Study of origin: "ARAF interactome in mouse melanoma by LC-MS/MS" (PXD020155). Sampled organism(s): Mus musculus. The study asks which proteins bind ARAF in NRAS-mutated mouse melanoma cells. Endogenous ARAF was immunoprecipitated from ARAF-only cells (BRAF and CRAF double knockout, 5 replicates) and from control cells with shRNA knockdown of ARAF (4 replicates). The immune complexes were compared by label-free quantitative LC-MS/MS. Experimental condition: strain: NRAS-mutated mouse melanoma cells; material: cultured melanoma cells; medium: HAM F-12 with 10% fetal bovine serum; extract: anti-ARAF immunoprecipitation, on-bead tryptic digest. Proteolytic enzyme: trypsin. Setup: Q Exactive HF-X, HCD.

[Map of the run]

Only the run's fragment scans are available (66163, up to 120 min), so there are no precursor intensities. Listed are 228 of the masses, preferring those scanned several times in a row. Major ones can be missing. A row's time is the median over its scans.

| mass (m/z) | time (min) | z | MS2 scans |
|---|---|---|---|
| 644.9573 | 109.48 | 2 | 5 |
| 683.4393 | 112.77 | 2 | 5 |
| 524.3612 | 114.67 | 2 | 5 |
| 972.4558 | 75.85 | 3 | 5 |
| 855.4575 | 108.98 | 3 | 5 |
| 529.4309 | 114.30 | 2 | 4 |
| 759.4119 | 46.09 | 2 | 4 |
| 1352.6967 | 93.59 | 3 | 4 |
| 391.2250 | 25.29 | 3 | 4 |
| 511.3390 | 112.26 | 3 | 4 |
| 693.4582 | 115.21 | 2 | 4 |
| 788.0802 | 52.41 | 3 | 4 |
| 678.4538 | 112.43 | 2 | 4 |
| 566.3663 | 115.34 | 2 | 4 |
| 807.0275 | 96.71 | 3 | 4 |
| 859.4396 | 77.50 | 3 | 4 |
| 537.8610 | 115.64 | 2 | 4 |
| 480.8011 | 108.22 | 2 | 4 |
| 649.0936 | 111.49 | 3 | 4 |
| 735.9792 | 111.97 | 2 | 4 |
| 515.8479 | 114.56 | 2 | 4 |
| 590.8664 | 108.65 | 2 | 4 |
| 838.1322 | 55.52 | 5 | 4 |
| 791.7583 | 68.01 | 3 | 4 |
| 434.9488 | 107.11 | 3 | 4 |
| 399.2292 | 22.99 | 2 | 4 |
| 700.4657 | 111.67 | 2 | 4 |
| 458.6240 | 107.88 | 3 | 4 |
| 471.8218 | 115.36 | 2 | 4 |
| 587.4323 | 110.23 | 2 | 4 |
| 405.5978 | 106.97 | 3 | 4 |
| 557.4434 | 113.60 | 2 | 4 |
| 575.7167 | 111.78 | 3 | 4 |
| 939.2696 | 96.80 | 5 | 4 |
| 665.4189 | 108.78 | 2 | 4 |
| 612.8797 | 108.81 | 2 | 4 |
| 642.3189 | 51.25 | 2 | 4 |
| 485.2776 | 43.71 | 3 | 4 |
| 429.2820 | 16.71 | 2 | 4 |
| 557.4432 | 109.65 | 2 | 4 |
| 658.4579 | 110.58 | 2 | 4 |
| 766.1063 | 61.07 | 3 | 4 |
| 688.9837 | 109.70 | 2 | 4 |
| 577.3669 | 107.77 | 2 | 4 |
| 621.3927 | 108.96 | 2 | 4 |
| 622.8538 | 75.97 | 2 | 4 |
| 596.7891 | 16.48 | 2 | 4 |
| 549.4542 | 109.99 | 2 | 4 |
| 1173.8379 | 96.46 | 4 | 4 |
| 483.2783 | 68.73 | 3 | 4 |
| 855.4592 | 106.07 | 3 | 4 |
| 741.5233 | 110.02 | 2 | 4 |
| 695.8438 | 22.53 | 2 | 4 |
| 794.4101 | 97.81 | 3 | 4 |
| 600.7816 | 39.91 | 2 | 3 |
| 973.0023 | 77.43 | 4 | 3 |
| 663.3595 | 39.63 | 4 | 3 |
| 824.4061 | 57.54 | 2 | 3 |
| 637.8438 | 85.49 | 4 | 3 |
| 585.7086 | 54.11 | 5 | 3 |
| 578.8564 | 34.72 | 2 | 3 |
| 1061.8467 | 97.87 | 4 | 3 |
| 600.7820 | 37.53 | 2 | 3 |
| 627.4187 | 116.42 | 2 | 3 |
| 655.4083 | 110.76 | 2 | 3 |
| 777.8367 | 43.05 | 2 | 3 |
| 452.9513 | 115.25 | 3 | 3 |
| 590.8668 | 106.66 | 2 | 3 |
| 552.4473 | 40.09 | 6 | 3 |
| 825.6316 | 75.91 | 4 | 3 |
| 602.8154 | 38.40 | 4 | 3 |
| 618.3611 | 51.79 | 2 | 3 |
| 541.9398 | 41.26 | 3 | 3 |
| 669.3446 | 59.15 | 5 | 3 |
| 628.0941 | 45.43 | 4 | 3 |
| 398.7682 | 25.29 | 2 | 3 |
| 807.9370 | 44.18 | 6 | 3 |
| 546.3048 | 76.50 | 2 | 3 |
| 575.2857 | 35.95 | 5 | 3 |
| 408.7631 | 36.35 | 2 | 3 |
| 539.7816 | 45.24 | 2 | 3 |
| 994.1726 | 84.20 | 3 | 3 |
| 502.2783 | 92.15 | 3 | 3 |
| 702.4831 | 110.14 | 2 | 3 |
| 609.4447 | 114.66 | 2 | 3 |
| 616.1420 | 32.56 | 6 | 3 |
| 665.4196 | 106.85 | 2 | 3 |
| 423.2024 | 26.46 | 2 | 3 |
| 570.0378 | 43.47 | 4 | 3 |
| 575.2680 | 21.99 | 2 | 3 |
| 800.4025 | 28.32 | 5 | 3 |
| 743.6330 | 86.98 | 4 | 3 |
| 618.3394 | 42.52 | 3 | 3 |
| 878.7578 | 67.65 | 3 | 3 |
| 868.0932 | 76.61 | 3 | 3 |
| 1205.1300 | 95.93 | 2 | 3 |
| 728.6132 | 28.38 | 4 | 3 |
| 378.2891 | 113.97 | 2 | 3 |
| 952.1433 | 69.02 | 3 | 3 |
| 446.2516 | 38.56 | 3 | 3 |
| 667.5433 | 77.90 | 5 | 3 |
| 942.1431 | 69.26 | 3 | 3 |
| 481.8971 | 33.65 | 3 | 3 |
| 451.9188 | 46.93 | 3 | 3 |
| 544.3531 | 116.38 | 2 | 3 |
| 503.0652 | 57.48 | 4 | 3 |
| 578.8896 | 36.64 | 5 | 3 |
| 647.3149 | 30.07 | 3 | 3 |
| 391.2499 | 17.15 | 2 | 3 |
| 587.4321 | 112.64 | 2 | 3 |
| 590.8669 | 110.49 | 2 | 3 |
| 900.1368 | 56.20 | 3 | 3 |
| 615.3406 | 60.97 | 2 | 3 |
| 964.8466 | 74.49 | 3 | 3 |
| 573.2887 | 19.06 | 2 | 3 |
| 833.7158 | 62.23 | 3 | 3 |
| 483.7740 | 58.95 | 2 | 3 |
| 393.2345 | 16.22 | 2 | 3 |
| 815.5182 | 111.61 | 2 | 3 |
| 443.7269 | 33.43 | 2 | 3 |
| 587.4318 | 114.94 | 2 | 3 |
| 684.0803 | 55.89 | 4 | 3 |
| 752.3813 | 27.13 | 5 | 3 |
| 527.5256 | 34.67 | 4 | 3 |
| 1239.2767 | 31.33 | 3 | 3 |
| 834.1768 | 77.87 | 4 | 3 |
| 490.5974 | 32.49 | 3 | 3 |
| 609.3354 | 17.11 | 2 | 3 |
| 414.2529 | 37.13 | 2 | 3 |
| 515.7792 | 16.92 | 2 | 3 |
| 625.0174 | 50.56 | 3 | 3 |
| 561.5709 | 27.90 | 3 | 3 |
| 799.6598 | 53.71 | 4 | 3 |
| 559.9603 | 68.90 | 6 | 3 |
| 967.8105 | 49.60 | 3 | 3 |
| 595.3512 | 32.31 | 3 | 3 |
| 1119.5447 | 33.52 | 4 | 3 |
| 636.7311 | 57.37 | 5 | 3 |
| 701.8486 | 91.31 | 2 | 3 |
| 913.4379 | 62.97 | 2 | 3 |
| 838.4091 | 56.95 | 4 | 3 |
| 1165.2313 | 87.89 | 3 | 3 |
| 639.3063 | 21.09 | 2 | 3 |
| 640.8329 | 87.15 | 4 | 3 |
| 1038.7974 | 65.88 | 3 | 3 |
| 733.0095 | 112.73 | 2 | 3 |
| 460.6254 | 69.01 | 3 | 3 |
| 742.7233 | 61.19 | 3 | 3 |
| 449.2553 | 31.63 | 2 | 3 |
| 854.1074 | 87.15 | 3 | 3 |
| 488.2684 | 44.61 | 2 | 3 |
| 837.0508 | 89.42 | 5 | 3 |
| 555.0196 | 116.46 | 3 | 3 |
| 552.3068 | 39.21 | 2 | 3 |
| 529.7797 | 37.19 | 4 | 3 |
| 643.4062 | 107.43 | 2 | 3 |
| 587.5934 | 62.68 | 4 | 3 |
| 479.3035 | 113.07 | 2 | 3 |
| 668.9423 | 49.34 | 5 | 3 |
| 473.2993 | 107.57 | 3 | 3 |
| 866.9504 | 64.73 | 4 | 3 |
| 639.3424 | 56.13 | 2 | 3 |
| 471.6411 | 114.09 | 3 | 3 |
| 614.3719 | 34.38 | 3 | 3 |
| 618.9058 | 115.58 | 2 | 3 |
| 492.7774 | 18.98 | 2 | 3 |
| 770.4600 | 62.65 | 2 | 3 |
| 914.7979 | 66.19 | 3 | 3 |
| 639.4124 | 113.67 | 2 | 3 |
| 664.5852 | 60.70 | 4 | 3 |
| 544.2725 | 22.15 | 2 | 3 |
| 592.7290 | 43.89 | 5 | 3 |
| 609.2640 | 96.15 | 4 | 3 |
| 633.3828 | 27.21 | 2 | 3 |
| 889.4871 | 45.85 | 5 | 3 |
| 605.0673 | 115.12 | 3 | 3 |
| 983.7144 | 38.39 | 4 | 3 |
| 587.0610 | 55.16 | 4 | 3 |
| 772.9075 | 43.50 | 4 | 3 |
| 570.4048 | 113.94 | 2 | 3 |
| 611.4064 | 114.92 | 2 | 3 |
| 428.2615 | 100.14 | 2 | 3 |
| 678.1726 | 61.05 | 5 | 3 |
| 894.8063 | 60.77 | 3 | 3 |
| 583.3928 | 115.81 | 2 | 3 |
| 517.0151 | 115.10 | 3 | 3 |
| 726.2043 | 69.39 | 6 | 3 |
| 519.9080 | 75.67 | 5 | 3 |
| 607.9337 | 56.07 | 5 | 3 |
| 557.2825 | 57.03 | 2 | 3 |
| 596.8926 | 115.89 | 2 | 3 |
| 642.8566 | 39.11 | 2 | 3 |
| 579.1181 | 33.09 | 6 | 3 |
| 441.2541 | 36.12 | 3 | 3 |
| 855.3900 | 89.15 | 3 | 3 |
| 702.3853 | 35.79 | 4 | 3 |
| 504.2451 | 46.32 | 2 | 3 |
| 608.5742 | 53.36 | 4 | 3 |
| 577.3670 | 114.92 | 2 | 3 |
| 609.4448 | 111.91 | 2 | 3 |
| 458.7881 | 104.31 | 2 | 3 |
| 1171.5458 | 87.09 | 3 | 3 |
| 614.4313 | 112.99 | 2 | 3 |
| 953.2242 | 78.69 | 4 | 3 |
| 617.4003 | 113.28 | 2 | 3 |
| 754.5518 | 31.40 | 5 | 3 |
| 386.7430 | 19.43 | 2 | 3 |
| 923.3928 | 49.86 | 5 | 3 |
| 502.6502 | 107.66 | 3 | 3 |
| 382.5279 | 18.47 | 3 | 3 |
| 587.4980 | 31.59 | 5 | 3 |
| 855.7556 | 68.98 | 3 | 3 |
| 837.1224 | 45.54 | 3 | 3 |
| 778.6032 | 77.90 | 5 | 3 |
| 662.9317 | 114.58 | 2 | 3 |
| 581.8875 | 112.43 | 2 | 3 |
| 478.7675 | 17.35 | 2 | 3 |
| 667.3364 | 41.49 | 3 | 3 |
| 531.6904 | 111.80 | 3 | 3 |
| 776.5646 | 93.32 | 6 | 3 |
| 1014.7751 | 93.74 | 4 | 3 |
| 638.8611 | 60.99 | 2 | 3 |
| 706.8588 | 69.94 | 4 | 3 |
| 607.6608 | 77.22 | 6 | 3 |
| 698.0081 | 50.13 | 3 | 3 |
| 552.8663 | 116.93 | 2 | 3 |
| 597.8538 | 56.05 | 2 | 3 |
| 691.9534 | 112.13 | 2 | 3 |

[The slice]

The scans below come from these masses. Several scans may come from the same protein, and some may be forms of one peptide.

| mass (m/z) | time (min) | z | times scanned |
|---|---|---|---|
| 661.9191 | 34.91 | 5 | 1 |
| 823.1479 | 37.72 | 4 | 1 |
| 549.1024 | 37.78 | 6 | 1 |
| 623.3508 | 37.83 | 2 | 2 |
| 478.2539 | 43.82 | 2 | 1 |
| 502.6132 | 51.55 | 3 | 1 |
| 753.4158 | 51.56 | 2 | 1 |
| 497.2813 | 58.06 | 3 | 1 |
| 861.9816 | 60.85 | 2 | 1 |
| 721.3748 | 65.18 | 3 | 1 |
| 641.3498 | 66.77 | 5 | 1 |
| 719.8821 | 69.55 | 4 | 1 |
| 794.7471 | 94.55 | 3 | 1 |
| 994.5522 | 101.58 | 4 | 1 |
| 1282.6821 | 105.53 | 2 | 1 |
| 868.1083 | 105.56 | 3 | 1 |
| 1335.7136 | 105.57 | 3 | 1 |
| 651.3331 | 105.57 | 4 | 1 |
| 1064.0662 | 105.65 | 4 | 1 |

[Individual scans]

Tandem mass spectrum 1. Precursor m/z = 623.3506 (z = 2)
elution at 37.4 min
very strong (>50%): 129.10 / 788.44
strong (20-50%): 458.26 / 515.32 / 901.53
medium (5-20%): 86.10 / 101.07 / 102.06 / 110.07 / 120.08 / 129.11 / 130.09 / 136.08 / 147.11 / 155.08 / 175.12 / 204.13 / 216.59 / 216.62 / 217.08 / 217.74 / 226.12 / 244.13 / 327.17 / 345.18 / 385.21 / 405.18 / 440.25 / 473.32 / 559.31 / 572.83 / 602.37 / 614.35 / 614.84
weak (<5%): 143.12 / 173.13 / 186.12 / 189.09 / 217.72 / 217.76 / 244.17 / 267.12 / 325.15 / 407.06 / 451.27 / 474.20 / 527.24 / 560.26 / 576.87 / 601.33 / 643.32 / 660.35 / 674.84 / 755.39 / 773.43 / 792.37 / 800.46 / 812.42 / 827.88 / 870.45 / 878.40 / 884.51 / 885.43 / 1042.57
Ranked matches:
1) TDKLWERLGK [0.99]
Peaks accounted for: 129.10 = y1-H2O, 788.44 = y6, 901.53 = y7, 515.32 = y8++, 458.26 = b4, 147.11 = y1, 86.10 = imm(L/I), 614.84 = precursor-NH3++, 602.37 = y5, 345.18 = b3, 440.25 = b4-H2O, 130.09 = y1-NH3, 614.35 = precursor-H2O++, 572.83 = y9++, 204.13 = y2, 327.17 = b3-H2O, 244.13 = int. DK, 473.32 = y4, 217.08 = b2, 102.06 = imm(E), 129.11 = imm(R), 186.12 = y2-H2O, 451.27 = y7++, 1042.57 = b8, 884.51 = y7-NH3, 189.09 = a2

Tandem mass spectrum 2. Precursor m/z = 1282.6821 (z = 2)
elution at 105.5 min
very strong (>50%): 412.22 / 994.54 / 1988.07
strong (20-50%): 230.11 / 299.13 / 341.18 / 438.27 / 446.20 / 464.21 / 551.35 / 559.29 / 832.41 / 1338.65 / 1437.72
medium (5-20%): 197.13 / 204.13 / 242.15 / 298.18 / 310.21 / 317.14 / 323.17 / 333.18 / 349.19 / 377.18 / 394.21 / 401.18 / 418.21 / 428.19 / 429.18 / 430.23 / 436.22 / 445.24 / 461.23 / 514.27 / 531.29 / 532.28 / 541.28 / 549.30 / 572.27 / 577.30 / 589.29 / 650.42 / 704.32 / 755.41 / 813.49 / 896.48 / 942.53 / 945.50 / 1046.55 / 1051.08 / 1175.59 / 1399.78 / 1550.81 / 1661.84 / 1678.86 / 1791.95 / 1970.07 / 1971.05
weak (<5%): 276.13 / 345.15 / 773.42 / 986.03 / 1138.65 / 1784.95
Ranked matches:
1) TGAFSIPVIQIVYETLKDQQEGK [0.99]
Peaks accounted for: 1988.07 = y17, 994.54 = y17++, 559.29 = b6-H2O, 446.20 = b5-H2O, 230.11 = b3, 1338.65 = y11, 551.35 = int. PVIQI, 464.21 = b5, 438.27 = int. PVIQ, 1437.72 = y12, 832.41 = y7, 549.30 = a6, 577.30 = b6, 704.32 = y6, 1046.55 = y9, 377.18 = b4, 1678.86 = y14, 650.42 = int. PVIQIV, 1550.81 = y13, 349.19 = a4, 1175.59 = y10, 1791.95 = y15, 589.29 = y5, 445.24 = int. FSIP, 197.13 = int. PV, 310.21 = int. IPV, 945.50 = y8, 298.18 = int. SIP, 1971.05 = y17-NH3, 436.22 = a5, 1661.84 = y14-NH3, 333.18 = y3, 755.41 = b8-H2O, 572.27 = y5-NH3, 896.48 = y15++, 461.23 = y4, 1051.08 = y18++, 1970.07 = y17-H2O, 204.13 = y2, 242.15 = int. IQ, 773.42 = b8, 276.13 = int. GAF, 986.03 = y17-NH3++

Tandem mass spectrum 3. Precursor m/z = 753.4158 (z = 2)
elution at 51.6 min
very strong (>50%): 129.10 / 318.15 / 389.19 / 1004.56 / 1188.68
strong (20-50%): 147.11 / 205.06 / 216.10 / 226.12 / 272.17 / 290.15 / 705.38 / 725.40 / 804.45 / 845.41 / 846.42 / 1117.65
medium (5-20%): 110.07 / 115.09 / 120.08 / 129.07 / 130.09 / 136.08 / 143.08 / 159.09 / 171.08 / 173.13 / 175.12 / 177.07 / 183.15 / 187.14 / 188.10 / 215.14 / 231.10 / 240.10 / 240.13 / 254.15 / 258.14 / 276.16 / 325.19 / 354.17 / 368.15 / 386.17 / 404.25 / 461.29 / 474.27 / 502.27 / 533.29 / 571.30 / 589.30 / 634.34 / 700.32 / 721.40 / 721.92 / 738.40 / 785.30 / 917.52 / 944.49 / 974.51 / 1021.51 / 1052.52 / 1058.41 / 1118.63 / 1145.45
Ranked matches:
1) M(ox)GLAISLVATEKEK [0.99]
Peaks accounted for: 318.15 = b3, 1004.56 = y9, 129.10 = y1-H2O, 1188.68 = y11, 389.19 = b4, 1117.65 = y10, 205.06 = b2, 705.38 = y6, 804.45 = y7, 290.15 = a3, 147.11 = y1, 634.34 = y5, 917.52 = y8, 474.27 = a5, 404.25 = y3, 254.15 = b3-CH4SO, 325.19 = b4-CH4SO, 231.10 = int. TE, 258.14 = y2-H2O, 130.09 = y1-NH3, 276.16 = y2, 502.27 = b5, 571.30 = b6-H2O, 589.30 = b6, 533.29 = y4, 177.07 = a2

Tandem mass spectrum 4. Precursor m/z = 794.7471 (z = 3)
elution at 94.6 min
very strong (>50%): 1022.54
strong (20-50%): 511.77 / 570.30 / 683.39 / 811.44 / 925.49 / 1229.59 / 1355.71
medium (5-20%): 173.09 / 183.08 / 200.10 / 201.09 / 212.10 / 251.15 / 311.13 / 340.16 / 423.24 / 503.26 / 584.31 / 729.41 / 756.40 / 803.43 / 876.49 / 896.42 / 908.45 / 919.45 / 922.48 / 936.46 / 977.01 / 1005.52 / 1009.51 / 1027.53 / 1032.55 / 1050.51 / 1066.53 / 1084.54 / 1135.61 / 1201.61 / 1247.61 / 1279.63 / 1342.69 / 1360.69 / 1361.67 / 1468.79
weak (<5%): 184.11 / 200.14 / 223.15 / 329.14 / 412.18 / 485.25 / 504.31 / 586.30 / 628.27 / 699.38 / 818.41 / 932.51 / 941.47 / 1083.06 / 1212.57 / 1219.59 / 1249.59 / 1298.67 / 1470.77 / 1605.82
Ranked matches:
1) EAQTSFLHLGYLPNQLFRTF [0.99]
Peaks accounted for: 1022.54 = y8, 511.77 = y8++, 570.30 = y4, 925.49 = y7, 1355.71 = y11, 683.39 = y5, 1229.59 = b11-H2O, 811.44 = y6, 212.10 = int. PN, 1066.53 = b10-H2O, 1247.61 = b11, 1027.53 = b9, 311.13 = b3-H2O, 1468.79 = y12, 1005.52 = y8-NH3, 173.09 = a2, 1342.69 = b12-H2O, 423.24 = y3, 1360.69 = b12, 340.16 = int. PNQ, 251.15 = int. LH, 183.08 = b2-H2O, 1135.61 = y9, 896.42 = b8-H2O, 1009.51 = b9-H2O, 1084.54 = b10, 503.26 = y8-NH3++, 803.43 = y13++, 977.01 = y16++, 200.10 = int. AQ, 908.45 = y7-NH3, 201.09 = b2, 1298.67 = y10, 184.11 = int. PN-CO, 223.15 = int. LH-CO, 412.18 = b4-H2O, 1083.06 = y18-NH3++, 329.14 = b3, 485.25 = int. SFLH

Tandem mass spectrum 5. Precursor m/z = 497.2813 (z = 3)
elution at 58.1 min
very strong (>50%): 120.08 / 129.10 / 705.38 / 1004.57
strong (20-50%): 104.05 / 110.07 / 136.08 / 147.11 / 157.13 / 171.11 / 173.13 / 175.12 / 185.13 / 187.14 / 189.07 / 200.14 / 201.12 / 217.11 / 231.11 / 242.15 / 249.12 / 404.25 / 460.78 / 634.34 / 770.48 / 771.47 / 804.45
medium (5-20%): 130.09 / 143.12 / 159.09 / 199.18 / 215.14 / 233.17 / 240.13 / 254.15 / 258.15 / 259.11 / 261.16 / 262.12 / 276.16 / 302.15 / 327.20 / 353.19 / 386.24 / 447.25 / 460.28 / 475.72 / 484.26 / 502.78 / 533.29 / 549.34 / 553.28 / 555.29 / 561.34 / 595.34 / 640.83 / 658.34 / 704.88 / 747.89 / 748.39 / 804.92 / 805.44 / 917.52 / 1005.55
Against scan 3, this peptide measures about 15.99 Da lighter. Recurring here: that scan's y1, y3, y4, y5, y6, y7, y8 and y9. Shifted by that mass: that scan's b2 to 189.07, b3 to 302.15.
Ranked matches:
1) MGLAISLVATEKEK [0.99]
Peaks accounted for: 129.10 = y1-H2O, 705.38 = y6, 1004.57 = y9, 804.45 = y7, 242.15 = int. GLA, 104.05 = imm(M), 634.34 = y5, 147.11 = y1, 189.07 = b2, 404.25 = y3, 130.09 = y1-NH3, 917.52 = y8, 302.15 = b3, 502.78 = y9++, 258.15 = y2-H2O, 555.29 = b6-H2O, 386.24 = y3-H2O, 353.19 = y6++, 533.29 = y4

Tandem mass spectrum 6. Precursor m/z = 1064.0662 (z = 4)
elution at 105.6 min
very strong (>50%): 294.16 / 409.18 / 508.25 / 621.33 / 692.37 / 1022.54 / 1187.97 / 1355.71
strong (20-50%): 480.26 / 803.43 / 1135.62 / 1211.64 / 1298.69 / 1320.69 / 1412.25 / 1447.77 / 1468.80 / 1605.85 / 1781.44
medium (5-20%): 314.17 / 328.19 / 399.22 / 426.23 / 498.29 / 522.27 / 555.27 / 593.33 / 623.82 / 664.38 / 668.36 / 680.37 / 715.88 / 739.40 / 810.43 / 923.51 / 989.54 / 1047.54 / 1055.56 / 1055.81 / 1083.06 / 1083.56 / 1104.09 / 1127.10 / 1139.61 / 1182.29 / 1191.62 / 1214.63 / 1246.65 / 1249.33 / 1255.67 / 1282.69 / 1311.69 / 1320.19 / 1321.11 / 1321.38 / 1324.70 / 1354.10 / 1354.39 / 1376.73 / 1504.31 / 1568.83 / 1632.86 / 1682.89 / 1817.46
Against scan 4, the neutral mass is about 1871.02 Da heavier. Recurring here: that scan's y8, y9, y10, y11, y12 and y13++.
Ranked matches:
1) GHVDVLAPTVQELAALEKEAQTSFLHLGYLPNQLFRTF [0.99]
Peaks accounted for: 1355.71 = y11, 1022.54 = y8, 692.37 = b7, 508.25 = b5, 1187.97 = y31+++, 294.16 = b3, 621.33 = b6, 409.18 = b4, 1468.80 = y12, 1211.64 = y32+++, 1320.69 = y35+++, 1781.44 = y31++, 1135.62 = y9, 480.26 = a5, 1447.77 = y25++, 1412.25 = y24++, 1605.85 = y13, 803.43 = y13++, 1298.69 = y10, 1320.19 = y22++, 1249.33 = y33+++, 1376.73 = y23++, 328.19 = int. DVL, 1255.67 = y21++, 1632.86 = y28++, 399.22 = int. DVLA, 1191.62 = y20++, 1504.31 = y26++, 555.27 = int. PTVQE, 1083.56 = y18-NH3++ 13C, 1568.83 = y27++, 623.82 = b12++, 314.17 = int. VDV, 1246.65 = b12, 664.38 = a7, 426.23 = int. PTVQ, 989.54 = b10, 1127.10 = y19++, 668.36 = int. PTVQEL, 1083.06 = y18-NH3++, 715.88 = b14++, 680.37 = b13++, 1324.70 = b25++

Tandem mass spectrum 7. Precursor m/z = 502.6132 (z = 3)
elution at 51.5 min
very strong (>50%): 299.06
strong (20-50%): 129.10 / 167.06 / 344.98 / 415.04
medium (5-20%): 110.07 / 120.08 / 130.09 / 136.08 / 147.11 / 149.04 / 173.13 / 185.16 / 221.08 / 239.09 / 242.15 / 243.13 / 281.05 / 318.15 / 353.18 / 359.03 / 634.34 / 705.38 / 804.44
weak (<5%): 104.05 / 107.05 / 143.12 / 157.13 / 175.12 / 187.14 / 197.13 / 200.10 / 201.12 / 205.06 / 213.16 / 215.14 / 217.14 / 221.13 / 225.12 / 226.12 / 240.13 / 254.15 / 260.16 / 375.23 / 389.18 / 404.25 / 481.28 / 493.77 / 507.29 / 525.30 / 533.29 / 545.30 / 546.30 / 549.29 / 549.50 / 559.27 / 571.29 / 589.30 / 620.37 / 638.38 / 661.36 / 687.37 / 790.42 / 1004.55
The same neutral mass as scan 3, in a different charge state and at about the same time. Shared peaks include scan 3's b6, y1, y3, y4, y5, y6, y7 and y9.
Ranked matches:
1) M(ox)GLAISLVATEKEK [0.99]
Peaks accounted for: 129.10 = y1-H2O, 705.38 = y6, 147.11 = y1, 634.34 = y5, 804.44 = y7, 130.09 = y1-NH3, 318.15 = b3, 571.29 = b6-H2O, 533.29 = y4, 404.25 = y3, 638.38 = b7-CH4SO, 589.30 = b6, 525.30 = b6-CH4SO, 205.06 = b2, 389.18 = b4, 1004.55 = y9, 254.15 = b3-CH4SO, 687.37 = y6-H2O, 481.28 = precursor-CH4SO+++, 493.77 = y9-H2O++, 104.05 = imm(M)

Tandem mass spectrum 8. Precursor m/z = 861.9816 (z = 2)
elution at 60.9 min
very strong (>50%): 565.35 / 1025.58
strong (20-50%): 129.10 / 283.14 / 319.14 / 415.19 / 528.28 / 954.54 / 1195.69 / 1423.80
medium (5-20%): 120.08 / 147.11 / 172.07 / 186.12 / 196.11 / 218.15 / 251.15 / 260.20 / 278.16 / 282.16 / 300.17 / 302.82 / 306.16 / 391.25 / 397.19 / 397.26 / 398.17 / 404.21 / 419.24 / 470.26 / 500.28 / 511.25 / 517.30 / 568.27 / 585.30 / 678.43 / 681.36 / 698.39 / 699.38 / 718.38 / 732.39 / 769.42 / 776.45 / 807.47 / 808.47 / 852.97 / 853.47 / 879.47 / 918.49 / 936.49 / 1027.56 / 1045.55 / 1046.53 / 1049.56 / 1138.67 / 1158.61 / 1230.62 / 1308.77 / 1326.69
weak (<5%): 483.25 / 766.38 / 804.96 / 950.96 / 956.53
Ranked matches:
1) NGKDLGLAFEIPAHIK [0.99]
Peaks accounted for: 565.35 = y5, 1025.58 = y9, 1195.69 = y11, 415.19 = b4, 129.10 = y1-H2O, 954.54 = y8, 1423.80 = y13, 528.28 = b5, 283.14 = b3-NH3, 1308.77 = y12, 678.43 = y6, 732.39 = b14++, 698.39 = b7, 120.08 = imm(F), 419.24 = int. IPAH, 397.26 = y3, 1138.67 = y10, 853.47 = precursor-NH3++, 398.17 = b4-NH3, 186.12 = int. GK, 306.16 = int. PAH, 1158.61 = b11, 585.30 = b6, 807.47 = y7, 769.42 = b8, 282.16 = b3-H2O, 397.19 = b4-H2O, 172.07 = b2, 260.20 = y2, 251.15 = int. HI, 300.17 = b3, 776.45 = y14++, 500.28 = a5, 681.36 = b7-NH3, 511.25 = b5-NH3, 147.11 = y1, 1326.69 = b13, 568.27 = b6-NH3, 852.97 = precursor-H2O++, 804.96 = y15++

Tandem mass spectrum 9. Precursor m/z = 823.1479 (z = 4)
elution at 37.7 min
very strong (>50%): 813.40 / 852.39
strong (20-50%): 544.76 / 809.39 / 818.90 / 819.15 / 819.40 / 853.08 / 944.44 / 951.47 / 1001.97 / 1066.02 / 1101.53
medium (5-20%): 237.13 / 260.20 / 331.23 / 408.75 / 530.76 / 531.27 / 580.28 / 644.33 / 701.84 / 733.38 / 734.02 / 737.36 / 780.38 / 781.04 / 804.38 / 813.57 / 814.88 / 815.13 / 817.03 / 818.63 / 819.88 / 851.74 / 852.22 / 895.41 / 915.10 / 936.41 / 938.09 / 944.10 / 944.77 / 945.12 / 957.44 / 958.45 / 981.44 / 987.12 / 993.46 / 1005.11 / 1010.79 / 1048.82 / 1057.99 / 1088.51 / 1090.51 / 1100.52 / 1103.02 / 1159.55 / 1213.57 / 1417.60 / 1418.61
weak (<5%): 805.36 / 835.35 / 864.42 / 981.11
Ranked matches:
1) NHIRTDDVHAKDNTRPGANSPEMWSEAIK [0.99]
Peaks accounted for: 852.39 = b7, 813.40 = y22+++, 1101.53 = y20++, 1001.97 = y18++, 544.76 = b9++, 951.47 = b8, 1066.02 = y19++, 818.90 = precursor-NH3++++, 853.08 = b23+++, 944.44 = y17++, 809.39 = b14++, 780.38 = y21+++, 987.12 = b26+++, 1010.79 = b27+++, 580.28 = b10++, 1090.51 = y9, 260.20 = y2, 915.10 = b24+++, 818.63 = precursor-H2O++++, 1088.51 = b9, 644.33 = b11++, 944.10 = b25+++, 737.36 = b6, 331.23 = y3, 701.84 = b12++, 851.74 = y23+++, 237.13 = int. VH, 734.02 = b20+++, 1213.57 = b22++, 993.46 = y8, 1100.52 = b20++, 1159.55 = b10, 733.38 = y6, 835.35 = b7-NH3, 864.42 = y7

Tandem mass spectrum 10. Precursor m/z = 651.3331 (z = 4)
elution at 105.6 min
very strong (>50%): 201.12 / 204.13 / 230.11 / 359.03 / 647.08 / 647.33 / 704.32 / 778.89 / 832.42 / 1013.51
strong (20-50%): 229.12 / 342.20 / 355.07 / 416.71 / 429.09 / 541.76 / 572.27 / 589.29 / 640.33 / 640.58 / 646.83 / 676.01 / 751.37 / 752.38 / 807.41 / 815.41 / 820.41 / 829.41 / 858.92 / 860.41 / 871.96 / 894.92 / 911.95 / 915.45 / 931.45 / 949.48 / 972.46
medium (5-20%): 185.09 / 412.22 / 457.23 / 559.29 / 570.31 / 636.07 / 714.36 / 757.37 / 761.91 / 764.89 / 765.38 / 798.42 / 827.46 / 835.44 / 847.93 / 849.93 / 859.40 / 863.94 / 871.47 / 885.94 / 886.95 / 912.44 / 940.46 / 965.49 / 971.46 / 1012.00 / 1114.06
Ranked matches:
1) TGAFSIPVIQIVYETLKDQQEGK, carrying a calcium ion in place of two protons (+37.947 Da) at an undetermined site [0.40]
Peaks accounted for: 704.32 = y6, 647.08 = precursor-NH3++++, 1013.51 = y17++, 204.13 = y2, 230.11 = b3, 832.42 = y7, 647.33 = precursor-NH3++++ 13C, 915.45 = y15++, 815.41 = y21+++, 416.71 = y7++, 646.83 = precursor-H2O++++, 676.01 = y17+++, 589.29 = y5, 858.92 = y14++, 572.27 = y5-NH3, 559.29 = b6-H2O

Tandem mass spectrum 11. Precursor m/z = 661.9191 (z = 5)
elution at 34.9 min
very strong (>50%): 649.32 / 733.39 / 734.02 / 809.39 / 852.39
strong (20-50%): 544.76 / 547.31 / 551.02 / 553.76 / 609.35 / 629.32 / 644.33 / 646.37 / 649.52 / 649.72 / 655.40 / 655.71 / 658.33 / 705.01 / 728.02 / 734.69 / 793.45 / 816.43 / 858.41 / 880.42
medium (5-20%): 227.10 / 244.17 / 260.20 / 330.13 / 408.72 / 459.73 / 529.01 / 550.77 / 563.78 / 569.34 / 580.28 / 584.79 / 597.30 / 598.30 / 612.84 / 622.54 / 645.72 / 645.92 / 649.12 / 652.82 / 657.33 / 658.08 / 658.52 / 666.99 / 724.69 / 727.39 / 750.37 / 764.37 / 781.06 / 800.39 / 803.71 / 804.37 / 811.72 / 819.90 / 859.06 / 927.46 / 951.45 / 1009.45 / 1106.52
Compared with scan 9, the neutral mass is about 16.00 Da heavier. Recurring here: that scan's b8, b9++, b10++, b11++, b14++, b20+++, y2 and y6. Moved by the same mass, divided by the ion's charge: that scan's b23+++ to 858.41, y7 to 880.42, y8 to 1009.45, y9 to 1106.52.
Ranked matches:
1) NHIRTDDVHAKDNTRPGANSPEM(ox)WSEAIK [0.99]
Peaks accounted for: 734.02 = b20+++, 733.39 = y6, 809.39 = b14++, 852.39 = b7, 649.32 = precursor-CH4SO^5 13C, 547.31 = y5, 880.42 = y7, 705.01 = b19+++, 553.76 = y9++, 649.52 = precursor-CH4SO^5 13C2, 649.72 = precursor-CH4SO^5 13C3, 544.76 = b9++, 644.33 = b11++, 816.43 = y7-CH4SO, 858.41 = b23+++, 1106.52 = y9, 1009.45 = y8, 951.45 = b8, 666.99 = b18+++, 580.28 = b10++, 649.12 = precursor-CH4SO^5, 330.13 = int. DDV, 927.46 = b16-NH3++, 227.10 = int. PE, 658.52 = precursor-NH3^5, 800.39 = b14-H2O++, 260.20 = y2

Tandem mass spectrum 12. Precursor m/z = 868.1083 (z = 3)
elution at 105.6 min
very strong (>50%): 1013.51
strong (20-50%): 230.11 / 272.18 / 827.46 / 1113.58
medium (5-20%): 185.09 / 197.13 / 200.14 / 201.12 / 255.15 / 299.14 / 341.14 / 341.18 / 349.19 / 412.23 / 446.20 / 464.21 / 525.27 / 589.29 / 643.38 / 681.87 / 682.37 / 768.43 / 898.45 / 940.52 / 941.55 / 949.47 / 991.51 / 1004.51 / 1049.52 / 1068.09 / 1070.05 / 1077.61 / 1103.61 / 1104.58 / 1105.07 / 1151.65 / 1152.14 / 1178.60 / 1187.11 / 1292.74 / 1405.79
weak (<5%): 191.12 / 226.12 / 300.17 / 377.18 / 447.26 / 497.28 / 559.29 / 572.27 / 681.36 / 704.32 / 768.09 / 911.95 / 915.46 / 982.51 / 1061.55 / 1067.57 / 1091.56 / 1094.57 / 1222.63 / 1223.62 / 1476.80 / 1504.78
Ranked matches:
1) TGAFSIPVIQIVYETLKDQQEGK + a calcium ion in place of two protons (+37.947 Da) (site open) [0.40]
Peaks accounted for: 1013.51 = y17++, 1113.58 = y19++, 230.11 = b3, 1004.51 = y17-H2O++, 1187.11 = y20++, 1070.05 = y18++, 1105.07 = y19-NH3++, 1104.58 = y19-H2O++, 1178.60 = y20-NH3++, 446.20 = b5-H2O, 589.29 = y5, 349.19 = a4, 201.12 = int. SI, 197.13 = int. PV, 464.21 = b5, 915.46 = y15++, 1222.63 = y21++, 572.27 = y5-NH3, 704.32 = y6, 377.18 = b4, 1061.55 = y18-NH3++, 559.29 = b6-H2O

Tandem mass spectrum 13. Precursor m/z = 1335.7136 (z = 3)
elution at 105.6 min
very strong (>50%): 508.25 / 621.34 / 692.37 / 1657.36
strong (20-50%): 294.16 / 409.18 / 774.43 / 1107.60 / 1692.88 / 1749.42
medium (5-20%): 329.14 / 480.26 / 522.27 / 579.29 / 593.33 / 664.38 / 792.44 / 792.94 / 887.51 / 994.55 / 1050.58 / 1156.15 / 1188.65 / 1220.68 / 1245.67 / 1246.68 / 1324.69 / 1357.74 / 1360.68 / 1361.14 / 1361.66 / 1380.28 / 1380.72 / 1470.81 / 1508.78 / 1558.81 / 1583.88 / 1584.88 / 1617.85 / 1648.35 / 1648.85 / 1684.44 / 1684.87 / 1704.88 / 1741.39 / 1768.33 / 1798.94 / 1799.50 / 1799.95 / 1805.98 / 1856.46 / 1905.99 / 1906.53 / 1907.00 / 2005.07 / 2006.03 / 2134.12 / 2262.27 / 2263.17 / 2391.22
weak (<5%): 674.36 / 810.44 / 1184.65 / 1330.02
Against scan 6, the neutral mass is about 248.12 Da lighter. Recurring here: scan 6's b3, b4, b5, b6, b7 and b25++. Shifted by that mass: scan 6's y8 to 774.43 (y6 here), y9 to 887.51 (y7 here), y10 to 1050.58 (y8 here), y11 to 1107.60 (y9 here), y12 to 1220.68 (y10 here).
Ranked matches:
1) GHVDVLAPTVQELAALEKEAQTSFLHLGYLPNQLFR [0.99]
Peaks accounted for: 1657.36 = y29++, 692.37 = b7, 508.25 = b5, 621.34 = b6, 1692.88 = y30++, 409.18 = b4, 1749.42 = y31++, 1107.60 = y9, 774.43 = y6, 294.16 = b3, 1357.74 = y11, 480.26 = a5, 1220.68 = y10, 664.38 = a7, 1648.85 = y29-NH3++, 1856.46 = y33++, 1907.00 = b35-H2O++, 887.51 = y7, 1324.69 = b25++, 1508.78 = y26++, 2005.07 = y17, 1805.98 = y15, 1470.81 = y12, 329.14 = int. EAQ, 2134.12 = y18, 1050.58 = y8, 1648.35 = y29-H2O++, 2391.22 = y20, 1905.99 = y34++, 1330.02 = precursor-NH3+++, 674.36 = b7-H2O

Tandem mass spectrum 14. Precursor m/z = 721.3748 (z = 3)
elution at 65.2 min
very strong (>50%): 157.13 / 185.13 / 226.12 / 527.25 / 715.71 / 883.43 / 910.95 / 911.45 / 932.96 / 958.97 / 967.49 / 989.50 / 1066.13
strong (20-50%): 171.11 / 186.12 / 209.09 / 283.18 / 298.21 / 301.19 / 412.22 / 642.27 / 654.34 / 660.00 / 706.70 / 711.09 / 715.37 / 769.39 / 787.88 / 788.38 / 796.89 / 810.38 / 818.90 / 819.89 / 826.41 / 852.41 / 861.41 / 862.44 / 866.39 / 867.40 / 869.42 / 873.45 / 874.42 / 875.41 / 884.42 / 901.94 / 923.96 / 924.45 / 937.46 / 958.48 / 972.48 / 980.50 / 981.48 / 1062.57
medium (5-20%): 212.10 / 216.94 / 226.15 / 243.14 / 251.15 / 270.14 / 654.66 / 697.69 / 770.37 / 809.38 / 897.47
Ranked matches:
1) ALIVEPSRELAEQTLNNVK with a calcium ion in place of two protons (+37.947 Da) (unlocalised) [0.40]
Peaks accounted for: 157.13 = a2, 185.13 = b2, 932.96 = y16++, 989.50 = y17++, 958.97 = b17++, 883.43 = y15++, 715.71 = precursor-NH3+++, 298.21 = b3, 660.00 = y17+++, 924.45 = y16-NH3++, 818.90 = y14++, 901.94 = b16++, 810.38 = y14-NH3++, 715.37 = precursor-H2O+++, 980.50 = y17-H2O++, 874.42 = y15-H2O++, 923.96 = y16-H2O++, 770.37 = y13++, 697.69 = y18+++

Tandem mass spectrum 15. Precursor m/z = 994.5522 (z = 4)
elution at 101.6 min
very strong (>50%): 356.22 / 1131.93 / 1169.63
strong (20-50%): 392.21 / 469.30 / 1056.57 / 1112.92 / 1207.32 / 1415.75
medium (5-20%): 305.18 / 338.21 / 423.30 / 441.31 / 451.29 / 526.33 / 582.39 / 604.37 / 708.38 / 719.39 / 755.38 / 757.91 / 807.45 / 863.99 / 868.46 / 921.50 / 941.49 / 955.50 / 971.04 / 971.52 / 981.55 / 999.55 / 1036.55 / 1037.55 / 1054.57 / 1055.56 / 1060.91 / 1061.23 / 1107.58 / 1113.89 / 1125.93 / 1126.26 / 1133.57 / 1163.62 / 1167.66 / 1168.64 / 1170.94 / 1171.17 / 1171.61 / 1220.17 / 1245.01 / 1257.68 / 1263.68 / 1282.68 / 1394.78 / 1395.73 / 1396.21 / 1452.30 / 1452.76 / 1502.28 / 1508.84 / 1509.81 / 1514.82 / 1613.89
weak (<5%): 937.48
Ranked matches:
1) ELLIIGGVAARDQLSVLDNGVDIVVGTPGRLDDLVSTGK [0.99]
Peaks accounted for: 1131.93 = y34+++, 356.22 = b3, 1169.63 = y35+++, 469.30 = b4, 1207.32 = y36+++, 1056.57 = y21++, 1112.92 = y33+++, 1415.75 = y14, 392.21 = y4, 338.21 = b3-H2O, 921.50 = y18++, 863.99 = y17++, 1514.82 = y15, 1257.68 = y12, 604.37 = y6, 451.29 = b4-H2O, 441.31 = a4, 1263.68 = y25++, 999.55 = y20++, 1245.01 = y37+++, 757.91 = y15++, 1060.91 = y31+++, 807.45 = y16++, 1613.89 = y16, 305.18 = y3, 719.39 = y7, 582.39 = b5, 708.38 = y14++, 971.04 = y19++

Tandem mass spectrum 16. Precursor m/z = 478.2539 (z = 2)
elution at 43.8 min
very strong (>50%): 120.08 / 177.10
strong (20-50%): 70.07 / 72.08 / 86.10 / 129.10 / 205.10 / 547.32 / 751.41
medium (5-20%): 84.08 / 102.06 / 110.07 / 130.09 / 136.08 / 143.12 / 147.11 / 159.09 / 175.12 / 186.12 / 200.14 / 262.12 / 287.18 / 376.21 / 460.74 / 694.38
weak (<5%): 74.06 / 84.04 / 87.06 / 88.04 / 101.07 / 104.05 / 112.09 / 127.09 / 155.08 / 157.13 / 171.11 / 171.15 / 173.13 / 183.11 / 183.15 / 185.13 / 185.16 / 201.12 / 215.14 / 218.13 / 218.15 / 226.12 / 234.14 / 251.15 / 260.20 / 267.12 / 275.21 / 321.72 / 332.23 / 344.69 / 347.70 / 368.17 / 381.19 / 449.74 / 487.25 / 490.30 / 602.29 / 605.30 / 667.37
Ranked matches:
1) GFGFGGTGKK [0.99]
Peaks accounted for: 177.10 = a2, 120.08 = imm(F), 129.10 = y1-H2O, 205.10 = b2, 751.41 = y8, 547.32 = y6, 84.08 = imm(K-NH3), 147.11 = y1, 262.12 = b3, 130.09 = y1-NH3, 376.21 = y8++, 186.12 = int. GK, 694.38 = y7, 490.30 = y5, 332.23 = y3, 449.74 = y9++, 347.70 = y7++, 275.21 = y2, 74.06 = imm(T)

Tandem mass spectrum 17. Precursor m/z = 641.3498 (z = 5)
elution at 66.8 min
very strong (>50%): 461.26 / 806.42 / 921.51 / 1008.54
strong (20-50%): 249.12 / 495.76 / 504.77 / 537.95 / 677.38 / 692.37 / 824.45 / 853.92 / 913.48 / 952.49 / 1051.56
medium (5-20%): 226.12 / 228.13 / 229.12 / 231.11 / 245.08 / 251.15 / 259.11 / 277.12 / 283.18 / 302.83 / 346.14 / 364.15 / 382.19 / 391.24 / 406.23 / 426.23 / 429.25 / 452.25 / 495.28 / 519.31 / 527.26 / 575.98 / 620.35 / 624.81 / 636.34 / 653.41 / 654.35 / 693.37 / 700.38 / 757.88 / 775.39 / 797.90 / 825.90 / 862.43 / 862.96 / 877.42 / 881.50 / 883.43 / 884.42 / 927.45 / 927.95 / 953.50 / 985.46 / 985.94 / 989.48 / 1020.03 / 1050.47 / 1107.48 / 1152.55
Ranked matches:
1) GIDIHGVPYVINVTLPDEKQNYVHRIGR [0.90]
Peaks accounted for: 806.42 = y13++, 913.48 = y15++, 537.95 = y13+++, 1051.56 = b10, 952.49 = b9, 692.37 = b7, 700.38 = y11++, 862.96 = y14++, 953.50 = b25+++, 797.90 = y13-NH3++

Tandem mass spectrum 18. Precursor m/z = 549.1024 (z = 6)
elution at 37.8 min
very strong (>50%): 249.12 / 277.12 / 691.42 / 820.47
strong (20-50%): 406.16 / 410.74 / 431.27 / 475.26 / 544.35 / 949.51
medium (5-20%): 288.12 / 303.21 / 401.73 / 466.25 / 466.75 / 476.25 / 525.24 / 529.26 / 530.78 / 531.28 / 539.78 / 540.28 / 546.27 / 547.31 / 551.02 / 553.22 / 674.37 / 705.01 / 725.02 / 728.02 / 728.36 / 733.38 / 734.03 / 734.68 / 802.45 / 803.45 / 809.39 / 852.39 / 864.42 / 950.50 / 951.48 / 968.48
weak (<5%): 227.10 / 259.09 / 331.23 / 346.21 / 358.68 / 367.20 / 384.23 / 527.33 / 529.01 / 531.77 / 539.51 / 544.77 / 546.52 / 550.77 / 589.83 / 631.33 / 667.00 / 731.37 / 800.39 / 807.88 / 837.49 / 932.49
The same neutral mass as scan 9, in a different charge state and at about the same time. Recurring here: that scan's b7, b9++, b14++, b20+++, y3, y6 and y7.
Ranked matches:
1) NHIRTDDVHAKDNTRPGANSPEMWSEAIK [0.90]
Peaks accounted for: 547.31 = y5, 734.03 = b20+++, 705.01 = b19+++, 733.38 = y6, 809.39 = b14++, 852.39 = b7, 734.68 = y20+++, 864.42 = y7, 546.27 = precursor-NH3^6, 331.23 = y3, 544.77 = b9++, 367.20 = y6++, 800.39 = b14-H2O++, 358.68 = y6-NH3++, 667.00 = b18+++
Further peaks fit a co-eluting peptide: FEEFLQRK, 2+, precursor 548.79. Ions: 277.12 = b2, 303.21 = y2, 406.16 = b3, 431.27 = y3, 544.35 = y4, 553.22 = b4, 691.42 = y5, 820.47 = y6, 949.51 = y7

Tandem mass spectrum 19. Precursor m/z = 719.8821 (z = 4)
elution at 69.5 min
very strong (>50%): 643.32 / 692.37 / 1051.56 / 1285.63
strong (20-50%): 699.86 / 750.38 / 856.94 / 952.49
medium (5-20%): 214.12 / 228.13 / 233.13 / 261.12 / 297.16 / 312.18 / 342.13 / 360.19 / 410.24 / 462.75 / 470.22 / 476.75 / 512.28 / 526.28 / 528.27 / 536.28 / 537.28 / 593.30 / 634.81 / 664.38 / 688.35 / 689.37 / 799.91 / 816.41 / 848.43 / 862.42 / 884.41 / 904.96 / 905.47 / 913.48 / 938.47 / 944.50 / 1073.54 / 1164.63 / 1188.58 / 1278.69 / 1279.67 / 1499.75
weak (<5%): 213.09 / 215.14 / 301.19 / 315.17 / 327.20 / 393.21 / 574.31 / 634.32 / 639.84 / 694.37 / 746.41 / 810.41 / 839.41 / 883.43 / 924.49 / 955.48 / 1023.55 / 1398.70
Relative to scan 17, the neutral mass is about 326.21 Da lighter. The peaks in common include that scan's b7, b9 and b10. Shifted by that mass, divided by the ion's charge: that scan's y11++ to 537.28 (y8++ here), y13++ to 643.32 (y10++ here), y14++ to 699.86 (y11++ here), y15++ to 750.38 (y12++ here).
Ranked matches:
1) GIDIHGVPYVINVTLPDEKQNYVHR [0.99]
Peaks accounted for: 643.32 = y10++, 1051.56 = b10, 1285.63 = y10, 692.37 = b7, 952.49 = b9, 750.38 = y12++, 856.94 = y14++, 699.86 = y11++, 537.28 = y8++, 816.41 = y6, 799.91 = y13++, 297.16 = b6++, 228.13 = int. IN, 913.48 = y15++, 688.35 = y5, 1073.54 = y8, 848.43 = y14-NH3++, 526.28 = b10++, 214.12 = int. NV, 1164.63 = b11, 634.81 = y10-NH3++, 664.38 = a7, 944.50 = y7, 312.18 = y2, 476.75 = b9++, 593.30 = b6, 1278.69 = b12, 1188.58 = y9, 360.19 = int. VPY, 536.28 = b5, 689.37 = b13++, 261.12 = int. PY, 342.13 = int. PDE, 904.96 = y15-NH3++, 528.27 = y8-H2O++, 233.13 = int. PY-CO, 470.22 = int. PDEK, 1499.75 = y12, 215.14 = int. TL, 327.20 = int. VIN, 315.17 = int. NVT, 634.32 = y10-H2O++, 639.84 = b12++, 1398.70 = y11, 574.31 = y4, 213.09 = int. PD, 924.49 = a9

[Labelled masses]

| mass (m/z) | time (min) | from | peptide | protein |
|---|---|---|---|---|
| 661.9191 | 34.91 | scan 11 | NHIRTDDVHAKDNTRPGANSPEM(ox)WSEAIK | Ddx1 |
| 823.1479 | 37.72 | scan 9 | NHIRTDDVHAKDNTRPGANSPEMWSEAIK | Ddx1 |
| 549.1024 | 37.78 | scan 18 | NHIRTDDVHAKDNTRPGANSPEMWSEAIK | Ddx1 |
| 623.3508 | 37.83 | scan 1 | TDKLWERLGK | Ddx1 |
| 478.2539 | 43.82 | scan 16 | GFGFGGTGKK | Ddx1 |
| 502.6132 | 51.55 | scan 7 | M(ox)GLAISLVATEKEK | Ddx1 |
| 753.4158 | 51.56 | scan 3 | M(ox)GLAISLVATEKEK | Ddx1 |
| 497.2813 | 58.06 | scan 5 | MGLAISLVATEKEK | Ddx1 |
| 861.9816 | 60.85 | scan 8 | NGKDLGLAFEIPAHIK | Ddx1 |
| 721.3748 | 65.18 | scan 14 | ALIVEPSRELAEQTLNNVK with a calcium ion in place of two protons (+37.947 Da); the site is not settled (only a guess) | Ddx1, if the peptide is right |
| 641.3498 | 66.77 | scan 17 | GIDIHGVPYVINVTLPDEKQNYVHRIGR | Ddx1 |
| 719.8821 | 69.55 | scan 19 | GIDIHGVPYVINVTLPDEKQNYVHR | Ddx1 |
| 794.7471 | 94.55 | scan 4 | EAQTSFLHLGYLPNQLFRTF | Ddx1 |
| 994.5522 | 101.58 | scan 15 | ELLIIGGVAARDQLSVLDNGVDIVVGTPGRLDDLVSTGK | Ddx1 |
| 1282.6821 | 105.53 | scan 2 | TGAFSIPVIQIVYETLKDQQEGK | Ddx1 |
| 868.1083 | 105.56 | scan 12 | TGAFSIPVIQIVYETLKDQQEGK with a calcium ion in place of two protons (+37.947 Da); the site is not settled (only a guess) | Ddx1, if the peptide is right |
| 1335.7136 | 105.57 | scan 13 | GHVDVLAPTVQELAALEKEAQTSFLHLGYLPNQLFR | Ddx1 |
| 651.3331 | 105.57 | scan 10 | TGAFSIPVIQIVYETLKDQQEGK plus a calcium ion in place of two protons (+37.947 Da), site not determined (only a guess) | Ddx1, if the peptide is right |
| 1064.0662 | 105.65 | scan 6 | GHVDVLAPTVQELAALEKEAQTSFLHLGYLPNQLFRTF | Ddx1 |

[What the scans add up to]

- Scans 1, 2, 3, 4, 5, 6, 7, 8, 9, 11, 13, 15, 16, 17, 18 and 19: 12 peptides of ATP-dependent RNA helicase DDX1 (Ddx1, Q91VR5). These scans cover residues 53-75, 164-173, 208-223, 320-358, 452-490, 578-605, 612-625 and 703-740 of its 740 residues. Scans 10, 12 and 14 may belong here too.